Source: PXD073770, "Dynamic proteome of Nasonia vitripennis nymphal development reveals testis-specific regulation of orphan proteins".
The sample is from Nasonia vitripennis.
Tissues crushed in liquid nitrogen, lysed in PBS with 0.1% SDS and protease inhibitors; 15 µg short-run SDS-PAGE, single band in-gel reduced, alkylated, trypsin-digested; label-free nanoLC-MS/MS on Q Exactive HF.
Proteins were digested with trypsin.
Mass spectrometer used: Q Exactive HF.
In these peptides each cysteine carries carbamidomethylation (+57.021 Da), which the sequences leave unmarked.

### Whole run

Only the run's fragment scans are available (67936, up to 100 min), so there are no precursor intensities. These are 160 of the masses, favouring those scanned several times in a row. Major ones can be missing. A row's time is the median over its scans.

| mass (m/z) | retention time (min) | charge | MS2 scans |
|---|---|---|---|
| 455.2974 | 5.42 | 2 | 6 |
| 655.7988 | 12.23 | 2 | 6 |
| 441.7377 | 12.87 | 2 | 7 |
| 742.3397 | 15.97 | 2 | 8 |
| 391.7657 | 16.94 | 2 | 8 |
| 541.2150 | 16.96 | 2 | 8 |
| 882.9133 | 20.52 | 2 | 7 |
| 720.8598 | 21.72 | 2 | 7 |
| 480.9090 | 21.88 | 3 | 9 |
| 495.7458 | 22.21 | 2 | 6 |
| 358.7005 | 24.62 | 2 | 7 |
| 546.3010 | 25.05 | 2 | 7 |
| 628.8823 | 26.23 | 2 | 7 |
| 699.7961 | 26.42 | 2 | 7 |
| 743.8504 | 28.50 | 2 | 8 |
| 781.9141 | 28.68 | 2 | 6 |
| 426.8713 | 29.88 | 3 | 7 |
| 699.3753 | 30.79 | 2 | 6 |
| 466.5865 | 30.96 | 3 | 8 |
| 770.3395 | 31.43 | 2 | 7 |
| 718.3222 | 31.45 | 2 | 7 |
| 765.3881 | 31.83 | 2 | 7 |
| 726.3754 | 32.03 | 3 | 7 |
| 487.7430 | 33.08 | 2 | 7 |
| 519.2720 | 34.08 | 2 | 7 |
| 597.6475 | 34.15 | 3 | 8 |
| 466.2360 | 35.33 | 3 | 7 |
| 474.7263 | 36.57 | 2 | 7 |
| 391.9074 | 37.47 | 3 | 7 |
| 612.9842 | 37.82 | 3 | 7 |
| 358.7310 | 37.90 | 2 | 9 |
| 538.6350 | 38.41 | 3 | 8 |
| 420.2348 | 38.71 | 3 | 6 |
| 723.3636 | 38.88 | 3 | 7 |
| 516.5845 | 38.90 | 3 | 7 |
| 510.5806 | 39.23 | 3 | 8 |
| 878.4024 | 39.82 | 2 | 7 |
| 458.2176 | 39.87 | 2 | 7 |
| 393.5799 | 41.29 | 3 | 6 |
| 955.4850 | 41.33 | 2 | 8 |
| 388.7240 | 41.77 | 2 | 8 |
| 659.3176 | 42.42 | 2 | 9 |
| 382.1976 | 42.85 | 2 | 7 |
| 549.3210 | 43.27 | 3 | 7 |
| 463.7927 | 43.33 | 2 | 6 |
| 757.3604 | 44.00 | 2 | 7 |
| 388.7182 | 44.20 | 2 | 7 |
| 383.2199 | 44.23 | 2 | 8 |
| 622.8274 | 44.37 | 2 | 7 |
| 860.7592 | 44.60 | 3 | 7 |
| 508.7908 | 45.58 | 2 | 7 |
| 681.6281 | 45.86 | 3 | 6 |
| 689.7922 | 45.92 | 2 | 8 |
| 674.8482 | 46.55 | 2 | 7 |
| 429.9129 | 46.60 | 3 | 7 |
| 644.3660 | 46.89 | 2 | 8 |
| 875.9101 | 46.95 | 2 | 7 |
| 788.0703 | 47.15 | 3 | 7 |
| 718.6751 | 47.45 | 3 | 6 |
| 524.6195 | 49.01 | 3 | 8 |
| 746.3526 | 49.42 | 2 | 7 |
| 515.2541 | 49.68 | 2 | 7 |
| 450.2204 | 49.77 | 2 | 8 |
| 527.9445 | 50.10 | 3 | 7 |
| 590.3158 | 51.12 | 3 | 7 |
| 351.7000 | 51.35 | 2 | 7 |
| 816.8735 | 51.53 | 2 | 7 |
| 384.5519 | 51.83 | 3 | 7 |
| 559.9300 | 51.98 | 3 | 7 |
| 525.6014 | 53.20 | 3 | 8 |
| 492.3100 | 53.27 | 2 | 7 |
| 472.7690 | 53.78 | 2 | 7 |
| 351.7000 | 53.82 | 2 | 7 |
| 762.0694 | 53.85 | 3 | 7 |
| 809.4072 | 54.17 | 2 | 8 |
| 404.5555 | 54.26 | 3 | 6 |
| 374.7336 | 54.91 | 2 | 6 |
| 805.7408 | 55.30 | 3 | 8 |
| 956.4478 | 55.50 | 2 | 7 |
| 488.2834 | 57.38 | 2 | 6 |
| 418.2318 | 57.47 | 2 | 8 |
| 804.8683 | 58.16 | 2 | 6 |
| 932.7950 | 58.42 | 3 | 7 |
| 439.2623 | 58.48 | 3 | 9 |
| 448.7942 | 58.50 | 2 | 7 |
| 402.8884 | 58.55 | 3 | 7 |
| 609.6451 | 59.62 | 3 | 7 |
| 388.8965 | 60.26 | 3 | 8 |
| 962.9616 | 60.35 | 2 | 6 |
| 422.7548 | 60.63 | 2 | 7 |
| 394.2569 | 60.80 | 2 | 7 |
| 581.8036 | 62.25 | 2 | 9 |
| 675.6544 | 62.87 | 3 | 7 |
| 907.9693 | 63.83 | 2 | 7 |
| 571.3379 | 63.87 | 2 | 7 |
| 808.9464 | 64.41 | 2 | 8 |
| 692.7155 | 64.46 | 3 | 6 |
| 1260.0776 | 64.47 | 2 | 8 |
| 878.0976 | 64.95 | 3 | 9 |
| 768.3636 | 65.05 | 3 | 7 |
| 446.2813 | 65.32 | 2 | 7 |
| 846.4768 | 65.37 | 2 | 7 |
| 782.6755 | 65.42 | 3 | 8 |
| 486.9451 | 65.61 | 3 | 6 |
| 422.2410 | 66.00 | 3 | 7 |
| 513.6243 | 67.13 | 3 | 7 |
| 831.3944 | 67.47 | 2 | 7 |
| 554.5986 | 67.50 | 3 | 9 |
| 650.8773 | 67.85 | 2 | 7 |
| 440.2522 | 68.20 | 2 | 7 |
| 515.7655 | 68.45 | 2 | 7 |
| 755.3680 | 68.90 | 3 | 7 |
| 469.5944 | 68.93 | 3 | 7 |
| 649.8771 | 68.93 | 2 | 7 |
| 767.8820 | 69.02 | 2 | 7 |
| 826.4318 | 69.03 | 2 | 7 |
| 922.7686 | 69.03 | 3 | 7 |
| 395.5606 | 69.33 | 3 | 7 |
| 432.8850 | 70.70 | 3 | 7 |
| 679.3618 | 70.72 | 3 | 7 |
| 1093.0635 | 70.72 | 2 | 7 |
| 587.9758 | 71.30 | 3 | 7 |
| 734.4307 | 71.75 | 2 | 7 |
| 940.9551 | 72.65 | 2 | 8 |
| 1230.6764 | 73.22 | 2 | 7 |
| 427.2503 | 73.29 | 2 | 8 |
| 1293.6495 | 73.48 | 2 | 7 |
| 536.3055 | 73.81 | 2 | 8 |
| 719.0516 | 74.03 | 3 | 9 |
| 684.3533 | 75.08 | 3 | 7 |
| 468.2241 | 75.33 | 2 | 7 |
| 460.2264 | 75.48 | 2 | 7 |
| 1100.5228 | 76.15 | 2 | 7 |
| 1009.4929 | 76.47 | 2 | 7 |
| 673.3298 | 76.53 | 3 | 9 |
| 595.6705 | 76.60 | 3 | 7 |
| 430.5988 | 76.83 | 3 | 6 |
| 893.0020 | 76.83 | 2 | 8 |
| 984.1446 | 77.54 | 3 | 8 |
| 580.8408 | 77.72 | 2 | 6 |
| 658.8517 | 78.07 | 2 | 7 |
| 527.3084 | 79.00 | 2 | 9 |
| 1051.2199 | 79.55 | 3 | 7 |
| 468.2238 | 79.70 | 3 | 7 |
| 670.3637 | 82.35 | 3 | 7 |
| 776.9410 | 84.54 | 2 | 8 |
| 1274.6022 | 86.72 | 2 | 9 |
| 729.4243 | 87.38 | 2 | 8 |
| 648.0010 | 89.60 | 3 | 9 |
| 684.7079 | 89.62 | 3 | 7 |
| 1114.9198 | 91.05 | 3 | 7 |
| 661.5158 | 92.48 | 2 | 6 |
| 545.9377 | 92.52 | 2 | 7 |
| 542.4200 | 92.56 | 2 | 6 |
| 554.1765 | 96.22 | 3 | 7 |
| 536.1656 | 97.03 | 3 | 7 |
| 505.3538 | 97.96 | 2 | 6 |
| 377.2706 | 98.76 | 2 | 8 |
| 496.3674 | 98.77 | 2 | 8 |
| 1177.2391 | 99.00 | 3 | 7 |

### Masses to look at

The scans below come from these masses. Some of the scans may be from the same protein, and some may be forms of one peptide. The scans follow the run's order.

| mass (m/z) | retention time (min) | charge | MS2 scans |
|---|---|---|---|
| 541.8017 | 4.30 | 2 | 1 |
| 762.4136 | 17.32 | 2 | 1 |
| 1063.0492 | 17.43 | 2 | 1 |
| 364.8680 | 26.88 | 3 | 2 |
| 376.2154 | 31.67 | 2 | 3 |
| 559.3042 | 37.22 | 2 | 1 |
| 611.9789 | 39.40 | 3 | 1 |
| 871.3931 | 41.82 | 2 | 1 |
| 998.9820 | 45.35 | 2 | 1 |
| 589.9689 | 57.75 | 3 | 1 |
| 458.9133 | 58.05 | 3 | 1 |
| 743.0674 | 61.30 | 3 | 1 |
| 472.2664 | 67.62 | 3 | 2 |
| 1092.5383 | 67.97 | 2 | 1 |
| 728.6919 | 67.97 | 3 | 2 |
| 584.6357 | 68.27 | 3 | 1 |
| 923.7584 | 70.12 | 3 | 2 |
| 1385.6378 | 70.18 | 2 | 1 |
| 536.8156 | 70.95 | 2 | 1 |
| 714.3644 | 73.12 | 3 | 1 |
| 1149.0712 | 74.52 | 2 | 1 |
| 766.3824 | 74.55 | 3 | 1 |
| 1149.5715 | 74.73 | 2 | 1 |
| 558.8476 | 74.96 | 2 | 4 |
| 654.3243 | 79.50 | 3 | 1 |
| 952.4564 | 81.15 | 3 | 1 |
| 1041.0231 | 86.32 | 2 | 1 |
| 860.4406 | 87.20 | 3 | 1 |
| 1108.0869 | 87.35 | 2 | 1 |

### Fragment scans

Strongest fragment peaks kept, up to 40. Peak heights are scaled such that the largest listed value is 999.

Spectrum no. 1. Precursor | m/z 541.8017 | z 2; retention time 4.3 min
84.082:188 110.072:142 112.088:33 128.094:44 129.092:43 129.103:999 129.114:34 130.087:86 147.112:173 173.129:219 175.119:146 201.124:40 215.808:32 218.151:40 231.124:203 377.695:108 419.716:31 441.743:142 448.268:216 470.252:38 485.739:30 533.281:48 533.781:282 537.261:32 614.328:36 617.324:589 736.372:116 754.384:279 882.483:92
Identified fragments:
84.082,imm K-NH3
110.072,imm H
129.103,y1-H2O
130.087,y1-NH3
147.112,y1
173.129,a2
201.124,b2
218.151,y2
377.695,y7++
441.743,y8++
448.268,b4-H2O
533.281,precursor-NH3++
617.324,y6
736.372,y7-H2O
754.384,y7
882.483,y8
Shortlist:
* SLKHPQSSAK (0.90)
Source protein: General vesicular transport factor p115 (A0A7M7T6D7)

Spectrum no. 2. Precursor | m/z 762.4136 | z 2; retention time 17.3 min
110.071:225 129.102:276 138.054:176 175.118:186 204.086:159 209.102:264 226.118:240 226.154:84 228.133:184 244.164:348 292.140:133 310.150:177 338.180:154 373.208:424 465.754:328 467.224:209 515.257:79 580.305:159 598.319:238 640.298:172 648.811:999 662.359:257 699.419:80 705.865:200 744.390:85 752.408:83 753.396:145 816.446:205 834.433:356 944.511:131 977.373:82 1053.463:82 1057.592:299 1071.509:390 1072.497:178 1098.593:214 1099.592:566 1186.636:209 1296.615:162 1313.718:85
Identified fragments:
110.071,imm H
129.102,y1-H2O
338.180,b3
373.208,y6++
467.224,b4
580.305,b5
705.865,y12++
753.396,precursor-H2O++
816.446,y7
944.511,y8
1057.592,y9
1186.636,y10
Shortlist:
* ISHELQAQNDKIK (0.99)
Source protein: AAA+ ATPase domain-containing protein (100115023, A0A7M7GEU2)

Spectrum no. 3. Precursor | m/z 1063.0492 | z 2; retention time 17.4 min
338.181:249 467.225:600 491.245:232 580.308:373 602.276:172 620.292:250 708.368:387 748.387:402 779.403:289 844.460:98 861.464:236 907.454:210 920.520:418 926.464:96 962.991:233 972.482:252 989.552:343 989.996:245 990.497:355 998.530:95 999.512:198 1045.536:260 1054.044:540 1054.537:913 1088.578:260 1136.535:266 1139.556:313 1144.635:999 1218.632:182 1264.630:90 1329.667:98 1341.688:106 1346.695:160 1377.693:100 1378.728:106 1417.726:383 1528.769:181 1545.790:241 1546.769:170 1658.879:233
Relative to scan 2, this peptide measures about 601.27 Da heavier. The peaks in common include scan 2's b3, b4 and b5. Shifted by that mass: scan 2's y7 to 1417.726 (y12 here), y8 to 1545.790 (y13 here), y9 to 1658.879 (y14 here).
Identified fragments:
338.181,b3
467.225,b4
491.245,y4
580.308,b5
602.276,y5-H2O
620.292,y5
708.368,b6
748.387,y6
779.403,b7
861.464,y7
907.454,b8
962.991,y16++
989.552,y8
989.996,b17++
990.497,b17++ 13C
1054.044,precursor-H2O++
1054.537,precursor-NH3++
1136.535,b10
1218.632,y10
1264.630,b11
1329.667,y11-NH3
1346.695,y11
1377.693,b12
1417.726,y12
1528.769,y13-NH3
1545.790,y13
1658.879,y14
Shortlist:
* ISHELQAQNDKIKENTEK (0.99)
Source protein: AAA+ ATPase domain-containing protein (100115023, A0A7M7GEU2)

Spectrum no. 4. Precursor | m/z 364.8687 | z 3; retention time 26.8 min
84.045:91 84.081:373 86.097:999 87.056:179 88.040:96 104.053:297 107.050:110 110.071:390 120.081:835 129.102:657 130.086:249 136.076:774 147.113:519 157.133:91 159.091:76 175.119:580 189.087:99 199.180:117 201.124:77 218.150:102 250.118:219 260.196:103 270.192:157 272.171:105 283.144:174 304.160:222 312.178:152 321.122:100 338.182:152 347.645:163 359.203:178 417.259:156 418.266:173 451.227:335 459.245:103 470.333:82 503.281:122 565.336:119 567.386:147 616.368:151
Identified fragments:
84.045,imm E-H2O
84.081,imm K-NH3
86.097,imm L/I
104.053,imm M
110.071,imm H
129.102,y1-H2O
130.086,y1-NH3
147.113,y1
260.196,y2
470.333,y4
567.386,y5
Shortlist:
* MQEHPPLIK (0.98)
Source protein: Peroxidase (A0A7M7GCJ2)

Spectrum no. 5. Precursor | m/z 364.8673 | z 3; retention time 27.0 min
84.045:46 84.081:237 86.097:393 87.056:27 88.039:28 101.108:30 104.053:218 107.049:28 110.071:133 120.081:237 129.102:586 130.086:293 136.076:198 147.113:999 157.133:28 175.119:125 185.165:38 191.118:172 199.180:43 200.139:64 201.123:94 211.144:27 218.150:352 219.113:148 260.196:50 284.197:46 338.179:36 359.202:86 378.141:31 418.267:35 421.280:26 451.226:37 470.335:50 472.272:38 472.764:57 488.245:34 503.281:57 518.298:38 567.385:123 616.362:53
Same precursor as scan 4 and at about the same time. Recurring here: scan 4's y1, y2, y4 and y5.
Identified fragments:
84.045,imm E-H2O
84.081,imm K-NH3
86.097,imm L/I
101.108,imm K
104.053,imm M
110.071,imm H
129.102,y1-H2O
130.086,y1-NH3
147.113,y1
211.144,int(PL)
260.196,y2
284.197,y5++
421.280,int(PPLI)
470.335,y4
472.272,y8-H2O++
472.764,y8-NH3++
567.385,y5
Shortlist:
* MQEHPPLIK (0.99)
Source protein: Peroxidase (A0A7M7GCJ2)

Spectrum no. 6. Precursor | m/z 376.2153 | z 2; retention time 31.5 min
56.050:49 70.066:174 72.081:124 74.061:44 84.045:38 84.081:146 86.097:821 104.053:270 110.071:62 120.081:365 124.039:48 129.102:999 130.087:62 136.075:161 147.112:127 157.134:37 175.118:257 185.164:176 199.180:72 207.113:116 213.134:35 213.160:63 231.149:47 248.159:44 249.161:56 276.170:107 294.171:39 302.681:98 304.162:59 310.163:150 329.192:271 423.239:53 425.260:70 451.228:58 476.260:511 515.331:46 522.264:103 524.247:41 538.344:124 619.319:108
Identified fragments: none
Shortlist: no reliable match

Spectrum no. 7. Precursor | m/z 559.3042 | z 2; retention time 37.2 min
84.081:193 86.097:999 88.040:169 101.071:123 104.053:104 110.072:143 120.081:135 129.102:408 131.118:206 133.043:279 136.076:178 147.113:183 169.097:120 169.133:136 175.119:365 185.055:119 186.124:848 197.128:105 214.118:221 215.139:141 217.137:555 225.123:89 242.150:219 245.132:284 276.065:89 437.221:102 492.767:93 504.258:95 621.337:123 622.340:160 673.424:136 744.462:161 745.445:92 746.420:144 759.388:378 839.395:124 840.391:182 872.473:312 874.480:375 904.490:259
Identified fragments:
84.081,imm K-NH3
86.097,imm L/I
101.071,imm Q
129.102,y1-H2O
133.043,imm C(cam)
147.113,y1
186.124,a2
214.118,b2
673.424,y6
744.462,y7
904.490,y8
Shortlist:
* NVCAIATIQK (0.90)
Source protein: WD repeat domain phosphoinositide-interacting protein 2 (A0A7M7PXE8)

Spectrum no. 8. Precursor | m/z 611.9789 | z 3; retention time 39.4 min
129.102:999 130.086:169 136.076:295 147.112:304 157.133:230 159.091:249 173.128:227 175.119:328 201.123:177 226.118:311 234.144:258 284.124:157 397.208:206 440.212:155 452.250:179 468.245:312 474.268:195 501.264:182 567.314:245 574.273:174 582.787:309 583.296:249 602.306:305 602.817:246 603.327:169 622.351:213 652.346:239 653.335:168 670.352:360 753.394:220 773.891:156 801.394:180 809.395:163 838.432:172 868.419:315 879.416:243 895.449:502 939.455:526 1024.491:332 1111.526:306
Identified fragments:
129.102,y1-H2O
130.086,y1-NH3
136.076,imm Y
147.112,y1
159.091,imm W
226.118,int(PQ)
234.144,y2
397.208,y3
468.245,y4
567.314,y5
574.273,y10-NH3++
582.787,y10++
652.346,b8-H2O
670.352,b8
753.394,y6
838.432,y16++
868.419,y7
939.455,y8
Shortlist:
* ASKPAAGSPQADWVAYSK (0.99)
Source protein: Peroxidase (A0A7M7GCJ2)
Likely interfering peptide: LSEGSEAVFSAK/2 at m/z 612.81, with b2 201.123, y4 452.250, y6 622.351, y9 895.449, y10 1024.491, y11 1111.526

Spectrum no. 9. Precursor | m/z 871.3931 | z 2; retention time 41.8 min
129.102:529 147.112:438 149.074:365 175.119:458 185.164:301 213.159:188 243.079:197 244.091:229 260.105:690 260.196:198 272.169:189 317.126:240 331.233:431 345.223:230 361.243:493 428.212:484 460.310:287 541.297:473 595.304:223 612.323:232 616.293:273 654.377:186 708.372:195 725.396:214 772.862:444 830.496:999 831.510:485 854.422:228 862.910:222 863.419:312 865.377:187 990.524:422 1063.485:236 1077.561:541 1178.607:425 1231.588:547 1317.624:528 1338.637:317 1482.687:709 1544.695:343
Identified fragments:
129.102,y1-H2O
147.112,y1
243.079,b2-NH3
260.105,b2
260.196,y2
317.126,b3
361.243,y3
460.310,y4
830.496,y8
990.524,y9
1077.561,y10
1178.607,y11
1338.637,y12
1482.687,y14
Shortlist:
* MQGSCTSCPSSVVTLK (0.90)
Source protein: NFU1 iron-sulfur cluster scaffold homolog, mitochondrial (A0A7M7GC57)

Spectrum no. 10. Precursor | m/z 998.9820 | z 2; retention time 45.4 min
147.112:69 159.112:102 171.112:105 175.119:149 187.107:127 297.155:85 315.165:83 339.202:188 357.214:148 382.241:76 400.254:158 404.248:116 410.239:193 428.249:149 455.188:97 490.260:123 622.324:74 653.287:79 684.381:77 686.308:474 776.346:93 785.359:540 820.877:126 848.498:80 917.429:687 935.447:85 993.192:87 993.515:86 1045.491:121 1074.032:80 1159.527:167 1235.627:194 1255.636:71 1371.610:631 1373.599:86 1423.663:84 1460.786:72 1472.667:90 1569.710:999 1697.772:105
Identified fragments:
159.112,a2
171.112,int(LG)
175.119,y1
187.107,b2
339.202,b4-H2O
357.214,b4
400.254,a5
410.239,b5-H2O
428.249,b5
455.188,int(PDNQ)
490.260,y4
653.287,int(PTPDNQ)
686.308,y13++
776.346,y15-H2O++
785.359,y15++
820.877,y16++
917.429,y9
935.447,b10-NH3
1045.491,y10
1159.527,y11
1371.610,y13
1472.667,y14
1569.710,y15
1697.772,y17
Shortlist:
* SVLGAPTPDNQPSGADTVDR (0.99)
Source protein: General vesicular transport factor p115 (A0A7M7T6D7)

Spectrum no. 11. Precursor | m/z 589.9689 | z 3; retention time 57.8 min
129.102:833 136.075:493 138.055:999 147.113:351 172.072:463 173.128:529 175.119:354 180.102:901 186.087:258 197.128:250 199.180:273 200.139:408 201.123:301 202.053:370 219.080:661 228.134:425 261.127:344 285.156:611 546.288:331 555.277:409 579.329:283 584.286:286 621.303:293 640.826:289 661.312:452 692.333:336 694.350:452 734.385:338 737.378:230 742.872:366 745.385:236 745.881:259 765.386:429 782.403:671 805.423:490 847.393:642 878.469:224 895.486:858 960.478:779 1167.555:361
Identified fragments:
175.119,y1
197.128,b2-CH4SO
261.127,b2
579.329,y4
584.286,y10++
640.826,y11++
694.350,y5
745.385,y13-H2O++
745.881,y13-NH3++
765.386,y6
878.469,y7
1167.555,y10
Shortlist:
* LM(+15.99)QVLSSDLADFKER (0.99)
Source protein: Peroxidase (A0A7M7GCJ2)
Likely interfering peptide: AM(+15.99)LWDLNDGK/2 at m/z 589.78, with y1 147.113, b2 219.080, y5 546.288, y6 661.312, y7 847.393, y8 960.478

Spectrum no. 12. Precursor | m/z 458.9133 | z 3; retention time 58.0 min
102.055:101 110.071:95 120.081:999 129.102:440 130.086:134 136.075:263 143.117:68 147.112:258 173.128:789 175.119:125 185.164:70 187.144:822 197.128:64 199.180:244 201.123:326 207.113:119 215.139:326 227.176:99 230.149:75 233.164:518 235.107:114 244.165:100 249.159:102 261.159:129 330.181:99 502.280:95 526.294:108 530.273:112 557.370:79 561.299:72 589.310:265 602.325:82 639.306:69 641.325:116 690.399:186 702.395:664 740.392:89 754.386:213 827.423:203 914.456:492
Identified fragments:
102.055,imm E
110.071,imm H
120.081,imm F
129.102,y1-H2O
130.086,y1-NH3
147.112,y1
233.164,a2
261.159,b2
330.181,b3-H2O
526.294,y4
641.325,y5
740.392,y6
827.423,y7
914.456,y8
Shortlist:
* IFSLSSVDHLEK (0.99)
Source protein: WD repeat domain phosphoinositide-interacting protein 2 (A0A7M7PXE8)

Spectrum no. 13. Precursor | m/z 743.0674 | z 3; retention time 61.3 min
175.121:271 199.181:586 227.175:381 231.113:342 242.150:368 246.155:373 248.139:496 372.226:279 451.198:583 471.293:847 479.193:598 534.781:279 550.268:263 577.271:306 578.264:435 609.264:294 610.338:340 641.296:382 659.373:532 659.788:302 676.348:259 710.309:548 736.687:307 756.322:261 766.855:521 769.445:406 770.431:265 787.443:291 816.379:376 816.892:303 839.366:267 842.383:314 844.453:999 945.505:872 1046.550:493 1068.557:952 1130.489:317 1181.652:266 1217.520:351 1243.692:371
Identified fragments:
199.181,a2
227.175,b2
471.293,y4
534.781,b10++
659.373,y6
769.445,b7
844.453,y8
945.505,y9
1046.550,y10
1068.557,b10
1181.652,b11
Shortlist:
* ILDLKDAPSDITTGQSTPNLK (0.90)
Source protein: Peroxidase (A0A7M7GCJ2)

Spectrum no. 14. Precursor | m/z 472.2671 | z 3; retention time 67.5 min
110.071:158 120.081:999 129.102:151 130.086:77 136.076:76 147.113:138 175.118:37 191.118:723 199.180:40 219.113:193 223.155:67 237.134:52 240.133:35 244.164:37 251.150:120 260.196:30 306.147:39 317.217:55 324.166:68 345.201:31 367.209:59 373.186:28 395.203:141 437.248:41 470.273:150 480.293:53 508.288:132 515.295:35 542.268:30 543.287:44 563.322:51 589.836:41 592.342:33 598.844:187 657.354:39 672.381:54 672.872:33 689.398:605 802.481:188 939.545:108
Identified fragments:
110.071,imm H
120.081,imm F
129.102,y1-H2O
130.086,y1-NH3
147.113,y1
191.118,a2
219.113,b2
223.155,int(HL-CO)
237.134,int(VH)
251.150,int(HL)
260.196,y2
306.147,int(FAS)
317.217,y3
324.166,int(SVH)
345.201,y6++
373.186,int(PFQ)
395.203,int(ASVH)
437.248,int(SVHL)
470.273,y8++
563.322,y10++
589.836,y11-H2O++
592.342,y5
598.844,y11++
672.381,y12++
689.398,y6
802.481,y7
939.545,y8
Shortlist:
* AFASVHLPFQGLK (0.99)
Source protein: WD repeat domain phosphoinositide-interacting protein 2 (A0A7M7PXE8)

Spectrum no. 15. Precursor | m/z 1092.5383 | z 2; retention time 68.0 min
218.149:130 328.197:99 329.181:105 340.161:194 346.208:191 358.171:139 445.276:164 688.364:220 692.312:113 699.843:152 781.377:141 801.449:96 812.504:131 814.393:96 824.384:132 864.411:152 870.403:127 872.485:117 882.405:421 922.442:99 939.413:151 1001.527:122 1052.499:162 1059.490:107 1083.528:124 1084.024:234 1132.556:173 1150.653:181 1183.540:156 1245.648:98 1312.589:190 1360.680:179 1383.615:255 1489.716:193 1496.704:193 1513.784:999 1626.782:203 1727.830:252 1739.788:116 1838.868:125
Identified fragments:
218.149,y2
328.197,y3-H2O
329.181,y3-NH3
340.161,b4-H2O
346.208,y3
358.171,b4
445.276,y4
688.364,y6
692.312,b13++
801.449,y7
824.384,b8
864.411,y15++
870.403,b16++
872.485,y8
939.413,b9
1001.527,y9
1052.499,b10
1083.528,precursor-H2O++
1084.024,precursor-NH3++
1132.556,y10
1183.540,b11
1245.648,y11
1312.589,b12
1360.680,y12
1383.615,b13
1489.716,y13
1496.704,b14
1626.782,y14
1727.830,y15
1739.788,b16
1838.868,b17
Shortlist:
* NATAVTHEDLMEAINEVQAK (0.99)
Source protein: AAA+ ATPase domain-containing protein (100115023, A0A7M7GEU2)

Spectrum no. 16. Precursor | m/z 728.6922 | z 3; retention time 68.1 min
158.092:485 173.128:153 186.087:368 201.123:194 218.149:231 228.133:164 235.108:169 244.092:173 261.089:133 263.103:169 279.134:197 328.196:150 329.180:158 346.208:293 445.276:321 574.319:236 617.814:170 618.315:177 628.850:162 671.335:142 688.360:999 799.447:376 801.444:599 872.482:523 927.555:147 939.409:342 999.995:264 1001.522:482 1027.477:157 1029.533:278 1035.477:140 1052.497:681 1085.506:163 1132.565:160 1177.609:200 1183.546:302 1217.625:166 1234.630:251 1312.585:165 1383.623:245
Same neutral mass as scan 15, in a different charge state and at about the same time. The peaks in common include scan 15's y2, y3, y4, y6, y7, y8, y9 and y10.
Identified fragments:
158.092,a2
186.087,b2
201.123,y2-NH3
218.149,y2
228.133,int(IN)
244.092,int(NE)
261.089,int(ME)
328.196,y3-H2O
329.180,y3-NH3
346.208,y3
445.276,y4
574.319,y5
671.335,y6-NH3
688.360,y6
801.444,y7
872.482,y8
939.409,b9
999.995,y18++
1001.522,y9
1035.477,b10-NH3
1052.497,b10
1132.565,y10
1183.546,b11
1312.585,b12
1383.623,b13
Shortlist:
* NATAVTHEDLMEAINEVQAK (0.99)
Source protein: AAA+ ATPase domain-containing protein (100115023, A0A7M7GEU2)

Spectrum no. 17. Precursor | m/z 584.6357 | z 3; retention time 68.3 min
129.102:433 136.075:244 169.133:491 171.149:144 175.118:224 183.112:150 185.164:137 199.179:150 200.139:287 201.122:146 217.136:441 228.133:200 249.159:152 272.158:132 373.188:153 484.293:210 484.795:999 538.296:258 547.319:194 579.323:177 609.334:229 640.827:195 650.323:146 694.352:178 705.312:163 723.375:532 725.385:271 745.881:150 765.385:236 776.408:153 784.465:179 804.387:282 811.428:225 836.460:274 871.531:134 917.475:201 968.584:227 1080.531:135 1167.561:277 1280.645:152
Relative to scan 11, the neutral mass is about 16.00 Da lighter. Shared peaks include that scan's y1, y4, y5, y6, y10 and y11++.
Identified fragments:
175.118,y1
217.136,a2
373.188,b3
579.323,y4
640.827,y11++
694.352,y5
745.881,y13-NH3++
765.385,y6
1080.531,y9
1167.561,y10
1280.645,y11
Shortlist:
* LMQVLSSDLADFKER (0.99)
Source protein: Peroxidase (A0A7M7GCJ2)

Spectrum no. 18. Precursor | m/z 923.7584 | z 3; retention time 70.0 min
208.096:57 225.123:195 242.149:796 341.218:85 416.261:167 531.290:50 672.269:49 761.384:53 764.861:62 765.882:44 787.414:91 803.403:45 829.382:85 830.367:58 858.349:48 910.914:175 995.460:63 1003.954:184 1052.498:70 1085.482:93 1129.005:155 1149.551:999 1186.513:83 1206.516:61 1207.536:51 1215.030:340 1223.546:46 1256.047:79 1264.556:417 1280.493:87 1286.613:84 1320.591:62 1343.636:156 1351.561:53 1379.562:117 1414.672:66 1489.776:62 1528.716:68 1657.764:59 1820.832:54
Identified fragments:
225.123,b2-NH3
242.149,b2
341.218,b3
416.261,y3
531.290,y4
761.384,y6
764.861,y14++
829.382,y15++
910.914,y16++
1003.954,y17++
1052.498,y9
1085.482,y18++
1129.005,y19++
1149.551,y10
1186.513,y20++
1206.516,y21-NH3++
1215.030,y21++
1223.546,b10-H2O
1256.047,y22-NH3++
1264.556,y22++
1286.613,y11
1343.636,y12
1414.672,y13
1528.716,y14
1657.764,y15
1820.832,y16
Shortlist:
* LQVGDSYWYENAGHPGSFTEDQLR (0.99)
Source protein: Peroxidase (A0A7M7GCJ2)

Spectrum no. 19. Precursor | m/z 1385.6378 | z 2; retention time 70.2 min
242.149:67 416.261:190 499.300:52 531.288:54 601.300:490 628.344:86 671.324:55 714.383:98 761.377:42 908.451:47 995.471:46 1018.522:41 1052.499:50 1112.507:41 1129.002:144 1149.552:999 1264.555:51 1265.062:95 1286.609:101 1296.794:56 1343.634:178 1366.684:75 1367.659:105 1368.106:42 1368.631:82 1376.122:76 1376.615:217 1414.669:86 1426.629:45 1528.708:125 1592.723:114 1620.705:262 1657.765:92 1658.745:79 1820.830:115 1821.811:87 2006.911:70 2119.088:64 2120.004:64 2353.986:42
Identified fragments:
242.149,b2
416.261,y3
531.288,y4
761.377,y6
908.451,y7
995.471,y8
1052.499,y9
1112.507,b9
1129.002,y19++
1149.552,y10
1264.555,y22++
1265.062,y22++ 13C
1286.609,y11
1343.634,y12
1376.122,precursor-H2O++
1376.615,precursor-NH3++
1414.669,y13
1426.629,b12
1528.708,y14
1620.705,b14
1657.765,y15
1820.830,y16
2006.911,y17
2353.986,b21
Shortlist:
* LQVGDSYWYENAGHPGSFTEDQLR selected as M+1 (0.99)
Source protein: Peroxidase (A0A7M7GCJ2)

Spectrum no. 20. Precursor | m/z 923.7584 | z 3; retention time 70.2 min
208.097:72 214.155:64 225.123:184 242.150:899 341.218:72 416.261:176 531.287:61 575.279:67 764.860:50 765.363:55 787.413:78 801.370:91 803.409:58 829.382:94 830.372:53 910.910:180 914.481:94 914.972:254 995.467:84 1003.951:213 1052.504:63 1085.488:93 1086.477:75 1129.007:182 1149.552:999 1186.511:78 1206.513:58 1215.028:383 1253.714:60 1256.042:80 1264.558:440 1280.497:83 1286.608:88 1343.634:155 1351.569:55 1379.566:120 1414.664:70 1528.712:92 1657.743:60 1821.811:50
Same precursor as scan 18 and at about the same time. Shared peaks include scan 18's y15++, y16++, y17++, y18++, y19++, y20++, y21++ and y22++.
Identified fragments:
214.155,a2
225.123,b2-NH3
242.150,b2
341.218,b3
416.261,y3
531.287,y4
575.279,y10++
764.860,y14++
765.363,y14++ 13C
829.382,y15++
910.910,y16++
995.467,y8
1003.951,y17++
1052.504,y9
1085.488,y18++
1129.007,y19++
1149.552,y10
1186.511,y20++
1206.513,y21-NH3++
1215.028,y21++
1256.042,y22-NH3++
1264.558,y22++
1286.608,y11
1343.634,y12
1414.664,y13
1528.712,y14
1657.743,y15
Shortlist:
* LQVGDSYWYENAGHPGSFTEDQLR (0.99)
Source protein: Peroxidase (A0A7M7GCJ2)

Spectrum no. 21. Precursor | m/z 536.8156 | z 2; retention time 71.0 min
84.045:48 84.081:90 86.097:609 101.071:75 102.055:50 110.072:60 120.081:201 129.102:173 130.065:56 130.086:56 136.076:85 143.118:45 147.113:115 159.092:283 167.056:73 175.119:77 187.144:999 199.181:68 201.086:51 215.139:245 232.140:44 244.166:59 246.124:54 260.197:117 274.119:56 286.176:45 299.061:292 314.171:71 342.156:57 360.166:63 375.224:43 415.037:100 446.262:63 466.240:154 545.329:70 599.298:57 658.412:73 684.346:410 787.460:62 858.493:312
Identified fragments:
84.045,imm E-H2O
84.081,imm K-NH3
86.097,imm L/I
102.055,imm E
129.102,y1-H2O
130.086,y1-NH3
147.113,y1
187.144,a2
201.086,int(AE)
215.139,b2
260.197,y2
286.176,b3
314.171,int(IAE)
375.224,y3
446.262,y4
545.329,y5
658.412,y6
787.460,y7
858.493,y8
Shortlist:
* TIAEIVADIK (0.99)
Source protein: Peroxidase (A0A7M7GCJ2)

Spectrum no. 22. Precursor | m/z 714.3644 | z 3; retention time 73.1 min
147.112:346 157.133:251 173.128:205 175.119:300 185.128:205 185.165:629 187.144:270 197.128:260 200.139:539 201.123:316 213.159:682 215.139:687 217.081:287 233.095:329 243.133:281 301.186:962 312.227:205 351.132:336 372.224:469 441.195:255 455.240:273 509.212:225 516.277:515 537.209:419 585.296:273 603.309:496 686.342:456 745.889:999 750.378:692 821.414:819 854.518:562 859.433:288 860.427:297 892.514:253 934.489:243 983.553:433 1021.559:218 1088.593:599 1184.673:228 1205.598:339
Identified fragments:
147.112,y1
233.095,b2
516.277,y5
585.296,y6-H2O
603.309,y6
750.378,y7
821.414,y8
934.489,y9
1205.598,b12
Shortlist:
* TMIPAHDSPLAALAFSPNGTK selected as M+2 (0.90)
Source protein: WD repeat domain phosphoinositide-interacting protein 2 (A0A7M7PXE8)

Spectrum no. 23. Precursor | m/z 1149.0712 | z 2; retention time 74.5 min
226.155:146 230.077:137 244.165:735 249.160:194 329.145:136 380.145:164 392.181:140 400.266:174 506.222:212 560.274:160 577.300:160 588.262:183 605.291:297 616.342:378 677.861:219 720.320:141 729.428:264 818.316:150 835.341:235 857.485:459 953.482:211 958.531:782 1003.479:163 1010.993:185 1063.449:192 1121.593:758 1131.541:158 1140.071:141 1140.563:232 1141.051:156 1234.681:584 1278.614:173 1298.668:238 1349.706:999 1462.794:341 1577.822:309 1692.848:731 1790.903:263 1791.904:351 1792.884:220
Identified fragments:
226.155,y2-H2O
230.077,int(DN)
244.165,y2
249.160,a2
329.145,int(DNV)
392.181,b3
400.266,y3
506.222,b4
577.300,a5
588.262,b5-NH3
605.291,b5
616.342,y5
720.320,b6
729.428,y6
818.316,b7-NH3
835.341,b7
857.485,y8
953.482,y17++
958.531,y9
1010.993,y18++
1063.449,b9
1121.593,y10
1140.071,precursor-H2O++
1140.563,precursor-NH3++
1234.681,y11
1349.706,y12
1462.794,y13
1577.822,y14
1692.848,y15
1791.904,y16
Shortlist:
* LYDNVDDIDLYTGALSERPK (0.99)
Source protein: Peroxidase (A0A7M7GCJ2)

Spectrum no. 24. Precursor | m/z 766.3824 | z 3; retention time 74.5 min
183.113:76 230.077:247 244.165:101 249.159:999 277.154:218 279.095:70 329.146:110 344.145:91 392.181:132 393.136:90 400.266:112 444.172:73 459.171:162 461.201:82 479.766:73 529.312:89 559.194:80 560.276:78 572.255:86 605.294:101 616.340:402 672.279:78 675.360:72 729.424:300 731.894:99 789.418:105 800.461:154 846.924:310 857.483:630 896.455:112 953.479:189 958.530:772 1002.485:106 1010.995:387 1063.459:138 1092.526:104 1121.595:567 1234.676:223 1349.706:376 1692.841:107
The same neutral mass as scan 23, in a different charge state and at about the same time. Recurring here: scan 23's y8, y9, y10, y11, y12, y15, y17++ and y18++.
Identified fragments:
230.077,int(DN)
244.165,y2
249.159,a2
277.154,b2
279.095,int(YD)
329.146,int(DNV)
344.145,int(DDI)
392.181,b3
400.266,y3
444.172,int(DNVD)
459.171,int(DDID)
479.766,y9++
529.312,y4
605.294,b5
616.340,y5
675.360,y12++
729.424,y6
731.894,y13++
789.418,y14++
800.461,y7
846.924,y15++
857.483,y8
896.455,y16++
953.479,y17++
958.530,y9
1002.485,y18-NH3++
1010.995,y18++
1063.459,b9
1092.526,y19++
1121.595,y10
1234.676,y11
1349.706,y12
1692.841,y15
Shortlist:
* LYDNVDDIDLYTGALSERPK (0.99)
Source protein: Peroxidase (A0A7M7GCJ2)

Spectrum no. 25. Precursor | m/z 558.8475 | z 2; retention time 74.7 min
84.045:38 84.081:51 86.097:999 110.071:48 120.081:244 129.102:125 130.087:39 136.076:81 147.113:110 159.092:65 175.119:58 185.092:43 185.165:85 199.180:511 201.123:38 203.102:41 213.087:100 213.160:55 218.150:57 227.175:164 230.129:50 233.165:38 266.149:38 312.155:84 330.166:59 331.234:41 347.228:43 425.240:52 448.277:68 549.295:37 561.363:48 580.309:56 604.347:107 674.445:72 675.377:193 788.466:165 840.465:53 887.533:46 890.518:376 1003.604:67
Identified fragments:
84.081,imm K-NH3
86.097,imm L/I
129.102,y1-H2O
130.087,y1-NH3
147.113,y1
185.092,int(TT-H2O)
199.180,a2
201.123,int(TV)
203.102,int(TT)
227.175,b2
347.228,y3
425.240,b4-H2O
448.277,y4
561.363,y5
674.445,y6
890.518,y8
1003.604,y9
Shortlist:
* ILTDLLTTVK (0.99)
Source protein: Peroxidase (A0A7M7GCJ2)
Likely interfering peptide: ETVLASWLAK/2 at m/z 559.32, with y2 218.150, b3 330.166, y3 331.234, y5 604.347, y7 788.466, y8 887.533

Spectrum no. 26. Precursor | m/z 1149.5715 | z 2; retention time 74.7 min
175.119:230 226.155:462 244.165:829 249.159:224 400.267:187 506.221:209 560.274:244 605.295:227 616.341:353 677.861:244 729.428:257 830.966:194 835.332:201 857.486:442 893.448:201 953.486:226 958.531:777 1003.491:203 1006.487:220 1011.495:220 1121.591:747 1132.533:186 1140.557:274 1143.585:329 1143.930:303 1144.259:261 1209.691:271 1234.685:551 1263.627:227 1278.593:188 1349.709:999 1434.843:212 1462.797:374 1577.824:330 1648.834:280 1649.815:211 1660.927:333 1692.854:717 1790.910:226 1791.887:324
Identified fragments:
226.155,y2-H2O
244.165,y2
249.159,a2
400.267,y3
506.221,b4
605.295,b5
616.341,y5
729.428,y6
857.486,y8
953.486,y17++
958.531,y9
1121.591,y10
1140.557,precursor-NH3++
1234.685,y11
1349.709,y12
1462.797,y13
1577.824,y14
1692.854,y15
1791.887,y16
Shortlist:
* LYDNVDDIDLYTGALSERPK selected as M+1 (0.99)
Source protein: Peroxidase (A0A7M7GCJ2)

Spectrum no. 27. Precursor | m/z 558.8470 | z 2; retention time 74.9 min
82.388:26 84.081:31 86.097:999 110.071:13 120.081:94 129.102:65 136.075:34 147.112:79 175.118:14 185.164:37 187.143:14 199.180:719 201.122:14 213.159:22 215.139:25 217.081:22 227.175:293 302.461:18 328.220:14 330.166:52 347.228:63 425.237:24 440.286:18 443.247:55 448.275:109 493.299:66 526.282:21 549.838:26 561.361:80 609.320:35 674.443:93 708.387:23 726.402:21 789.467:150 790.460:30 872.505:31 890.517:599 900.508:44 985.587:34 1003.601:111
Same precursor as scan 25 and at about the same time. Shared peaks include that scan's b2, y1, y3, y4, y5, y6, y8 and y9.
Identified fragments:
84.081,imm K-NH3
86.097,imm L/I
129.102,y1-H2O
147.112,y1
187.143,int(LT-CO)
199.180,a2
201.122,int(TV)
215.139,int(LT)
217.081,int(TD)
227.175,b2
328.220,b3
330.166,int(LTD)
347.228,y3
425.237,b4-H2O
443.247,b4
448.275,y4
493.299,y9-H2O++
549.838,precursor-H2O++
561.361,y5
674.443,y6
789.467,y7
872.505,y8-H2O
890.517,y8
985.587,y9-H2O
1003.601,y9
Shortlist:
* ILTDLLTTVK (0.99)
Source protein: Peroxidase (A0A7M7GCJ2)

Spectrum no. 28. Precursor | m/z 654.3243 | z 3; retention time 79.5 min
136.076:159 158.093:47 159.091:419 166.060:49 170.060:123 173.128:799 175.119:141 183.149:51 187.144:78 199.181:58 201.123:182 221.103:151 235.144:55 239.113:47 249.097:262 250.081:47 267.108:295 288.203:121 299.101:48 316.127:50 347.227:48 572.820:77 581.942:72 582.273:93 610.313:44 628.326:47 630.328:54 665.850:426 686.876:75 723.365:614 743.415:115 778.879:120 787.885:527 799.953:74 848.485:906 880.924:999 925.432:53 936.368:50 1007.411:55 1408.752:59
Identified fragments:
158.093,y1-NH3
159.091,imm W
173.128,a2
175.119,y1
201.123,b2
288.203,y2
316.127,int(WE)
572.820,y9++
628.326,y5-NH3
665.850,y11++
723.365,y12++
778.879,y13-H2O++
787.885,y13++
880.924,y14++
Shortlist:
* SIWEDGEETLREEVLR (0.90)
Source protein: AAA+ ATPase domain-containing protein (100115023, A0A7M7GEU2)

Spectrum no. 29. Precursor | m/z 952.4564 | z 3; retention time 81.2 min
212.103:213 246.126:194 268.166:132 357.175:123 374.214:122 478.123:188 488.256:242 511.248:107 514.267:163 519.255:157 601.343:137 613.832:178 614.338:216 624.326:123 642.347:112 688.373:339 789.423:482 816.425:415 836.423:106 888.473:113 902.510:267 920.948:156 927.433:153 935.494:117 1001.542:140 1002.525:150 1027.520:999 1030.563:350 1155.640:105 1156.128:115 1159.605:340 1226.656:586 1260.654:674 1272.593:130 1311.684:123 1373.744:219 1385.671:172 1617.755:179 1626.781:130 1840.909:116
Identified fragments:
478.123,int(SCDD)
514.267,y9++
519.255,y4
816.425,y7
927.433,b9
1027.520,y9
Shortlist:
* VMQSVGPNNPLVSCDDIPNPSIDAWK selected as M+2 (0.60)
Source protein: Peroxidase (A0A7M7GCJ2), if the peptide is right

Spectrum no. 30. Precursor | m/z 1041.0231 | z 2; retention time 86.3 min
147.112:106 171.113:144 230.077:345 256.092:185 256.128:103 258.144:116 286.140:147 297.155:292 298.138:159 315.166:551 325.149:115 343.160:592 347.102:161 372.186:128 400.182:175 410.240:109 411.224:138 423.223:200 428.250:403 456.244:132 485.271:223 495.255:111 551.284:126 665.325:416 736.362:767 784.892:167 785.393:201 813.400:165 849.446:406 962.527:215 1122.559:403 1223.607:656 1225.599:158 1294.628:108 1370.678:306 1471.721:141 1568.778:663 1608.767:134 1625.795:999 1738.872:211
Identified fragments:
147.112,y1
171.113,int(GL)
230.077,b3
256.128,int(GPT)
258.144,y2-H2O
286.140,int(DGL)
315.166,a4
325.149,b4-H2O
343.160,b4
423.223,y3
428.250,a5
456.244,b5
495.255,b6-H2O
551.284,y4
665.325,y5
736.362,y6
784.892,y13++
785.393,y13++ 13C
813.400,y14++
849.446,y7
962.527,y8
1122.559,y9
1223.607,y10
1370.678,y11
1471.721,y12
1568.778,y13
1608.767,y14-NH3
1625.795,y14
1738.872,y15
Shortlist:
* GDGLLGPTFTCLIANQFEK (0.99)
Source protein: Peroxidase (A0A7M7GCJ2)

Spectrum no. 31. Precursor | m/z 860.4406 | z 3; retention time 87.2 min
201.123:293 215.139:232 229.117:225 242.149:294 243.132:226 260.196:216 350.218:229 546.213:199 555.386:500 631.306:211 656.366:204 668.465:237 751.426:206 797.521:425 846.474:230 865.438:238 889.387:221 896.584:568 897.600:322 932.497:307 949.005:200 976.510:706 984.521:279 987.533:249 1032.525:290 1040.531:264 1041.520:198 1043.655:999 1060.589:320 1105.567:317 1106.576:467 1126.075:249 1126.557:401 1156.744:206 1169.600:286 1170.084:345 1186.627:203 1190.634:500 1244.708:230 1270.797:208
Identified fragments:
242.149,b3
260.196,y2
751.426,y13++
932.497,y8
976.510,y17++
1040.531,y18++
1060.589,y9
1126.075,y20++
1169.600,y21++
1244.708,y11
Shortlist:
* LGASGNQSTFDWAALKDDLSEILK (0.90)
Source protein: Peroxidase (A0A7M7GCJ2)
Likely interfering peptide: VGYENLFVELPIVVK/2 at m/z 859.99, with y5 555.386, y7 797.521, y8 896.584, y9 1043.655

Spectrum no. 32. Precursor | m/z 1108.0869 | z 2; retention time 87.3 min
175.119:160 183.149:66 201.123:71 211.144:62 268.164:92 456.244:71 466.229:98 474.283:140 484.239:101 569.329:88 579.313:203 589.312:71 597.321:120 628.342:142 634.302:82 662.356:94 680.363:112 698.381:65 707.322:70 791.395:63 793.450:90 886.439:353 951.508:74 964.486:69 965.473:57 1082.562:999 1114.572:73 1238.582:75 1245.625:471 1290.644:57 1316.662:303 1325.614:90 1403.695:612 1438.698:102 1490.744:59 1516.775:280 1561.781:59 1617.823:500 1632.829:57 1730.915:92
Identified fragments:
175.119,y1
183.149,int(PL-CO)
201.123,int(LS)
211.144,int(PL)
268.164,int(GPL)
456.244,a5
466.229,b5-H2O
474.283,y3
484.239,b5
569.329,a6
579.313,b6-H2O
589.312,y4
597.321,b6
680.363,b7-H2O
793.450,b8-H2O
886.439,y7
951.508,b10-H2O
1082.562,y9
1114.572,b11-H2O
1245.625,y10
1316.662,y11
1403.695,y12
1516.775,y13
1617.823,y14
1730.915,y15
Shortlist:
* TDGPLLTLSAYPVPAEDWLR selected as M+1 (0.99)
Source protein: Peroxidase (A0A7M7GCJ2)

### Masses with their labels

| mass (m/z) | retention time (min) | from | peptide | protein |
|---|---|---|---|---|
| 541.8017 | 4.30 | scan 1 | SLKHPQSSAK | General vesicular transport factor p115 (A0A7M7T6D7) |
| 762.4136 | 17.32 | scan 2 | ISHELQAQNDKIK | AAA+ ATPase domain-containing protein (A0A7M7GEU2) |
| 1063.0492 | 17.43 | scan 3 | ISHELQAQNDKIKENTEK | AAA+ ATPase domain-containing protein (A0A7M7GEU2) |
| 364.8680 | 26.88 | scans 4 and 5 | MQEHPPLIK | Peroxidase (A0A7M7GCJ2) |
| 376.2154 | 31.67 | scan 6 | unlabelled | - |
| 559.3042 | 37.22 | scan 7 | NVCAIATIQK | WD repeat domain phosphoinositide-interacting protein 2 (A0A7M7PXE8) |
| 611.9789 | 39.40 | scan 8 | ASKPAAGSPQADWVAYSK | Peroxidase (A0A7M7GCJ2) |
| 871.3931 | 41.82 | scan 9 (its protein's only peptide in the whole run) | MQGSCTSCPSSVVTLK | NFU1 iron-sulfur cluster scaffold homolog, mitochondrial (A0A7M7GC57) (rests on one peptide) |
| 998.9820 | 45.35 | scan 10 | SVLGAPTPDNQPSGADTVDR | General vesicular transport factor p115 (A0A7M7T6D7) |
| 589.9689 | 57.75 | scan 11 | LM(+15.99)QVLSSDLADFKER | Peroxidase (A0A7M7GCJ2) |
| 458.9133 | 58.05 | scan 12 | IFSLSSVDHLEK | WD repeat domain phosphoinositide-interacting protein 2 (A0A7M7PXE8) |
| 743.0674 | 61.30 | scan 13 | ILDLKDAPSDITTGQSTPNLK | Peroxidase (A0A7M7GCJ2) |
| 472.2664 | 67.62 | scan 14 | AFASVHLPFQGLK | WD repeat domain phosphoinositide-interacting protein 2 (A0A7M7PXE8) |
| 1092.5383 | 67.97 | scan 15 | NATAVTHEDLMEAINEVQAK | AAA+ ATPase domain-containing protein (A0A7M7GEU2) |
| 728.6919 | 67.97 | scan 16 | NATAVTHEDLMEAINEVQAK | AAA+ ATPase domain-containing protein (A0A7M7GEU2) |
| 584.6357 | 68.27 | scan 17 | LMQVLSSDLADFKER | Peroxidase (A0A7M7GCJ2) |
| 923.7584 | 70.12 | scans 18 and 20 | LQVGDSYWYENAGHPGSFTEDQLR | Peroxidase (A0A7M7GCJ2) |
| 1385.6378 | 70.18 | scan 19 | LQVGDSYWYENAGHPGSFTEDQLR selected as M+1 | Peroxidase (A0A7M7GCJ2) |
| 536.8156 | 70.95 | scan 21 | TIAEIVADIK | Peroxidase (A0A7M7GCJ2) |
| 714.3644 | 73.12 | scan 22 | TMIPAHDSPLAALAFSPNGTK selected as M+2 | WD repeat domain phosphoinositide-interacting protein 2 (A0A7M7PXE8) |
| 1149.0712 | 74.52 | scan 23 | LYDNVDDIDLYTGALSERPK | Peroxidase (A0A7M7GCJ2) |
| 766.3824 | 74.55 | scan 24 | LYDNVDDIDLYTGALSERPK | Peroxidase (A0A7M7GCJ2) |
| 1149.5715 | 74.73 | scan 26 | LYDNVDDIDLYTGALSERPK selected as M+1 | Peroxidase (A0A7M7GCJ2) |
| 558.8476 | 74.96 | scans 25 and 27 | ILTDLLTTVK | Peroxidase (A0A7M7GCJ2) |
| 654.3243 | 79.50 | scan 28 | SIWEDGEETLREEVLR | AAA+ ATPase domain-containing protein (A0A7M7GEU2) |
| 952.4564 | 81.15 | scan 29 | VMQSVGPNNPLVSCDDIPNPSIDAWK selected as M+2 (uncertain) | Peroxidase (A0A7M7GCJ2), if the peptide is right |
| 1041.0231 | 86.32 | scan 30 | GDGLLGPTFTCLIANQFEK | Peroxidase (A0A7M7GCJ2) |
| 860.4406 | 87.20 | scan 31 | LGASGNQSTFDWAALKDDLSEILK | Peroxidase (A0A7M7GCJ2) |
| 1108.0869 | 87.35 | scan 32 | TDGPLLTLSAYPVPAEDWLR selected as M+1 | Peroxidase (A0A7M7GCJ2) |

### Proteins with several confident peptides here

- Scans 1 and 10: 2 peptides of General vesicular transport factor p115 (A0A7M7T6D7). These scans cover residues 10-29 and 606-615 of its 844 residues.
- Scans 2, 3, 15, 16 and 28: 4 peptides of AAA+ ATPase domain-containing protein (100115023, A0A7M7GEU2). These scans cover residues 8-23, 50-67 and 400-419 of its 428 residues.
- Scans 4, 5, 8, 11, 13, 17, 18, 19, 20, 21, 23, 24, 25, 26, 27, 30, 31 and 32: 11 peptides of Peroxidase (A0A7M7GCJ2). These scans cover residues 668-730, 781-800, 926-946, 1020-1043, 1117-1144, 1182-1191 and 1293-1316 of its 1421 residues. Scan 29 may belong here too.
- Scans 7, 12, 14 and 22: 4 peptides of WD repeat domain phosphoinositide-interacting protein 2 (A0A7M7PXE8). These scans cover residues 57-68, 204-224 and 330-352 of its 479 residues.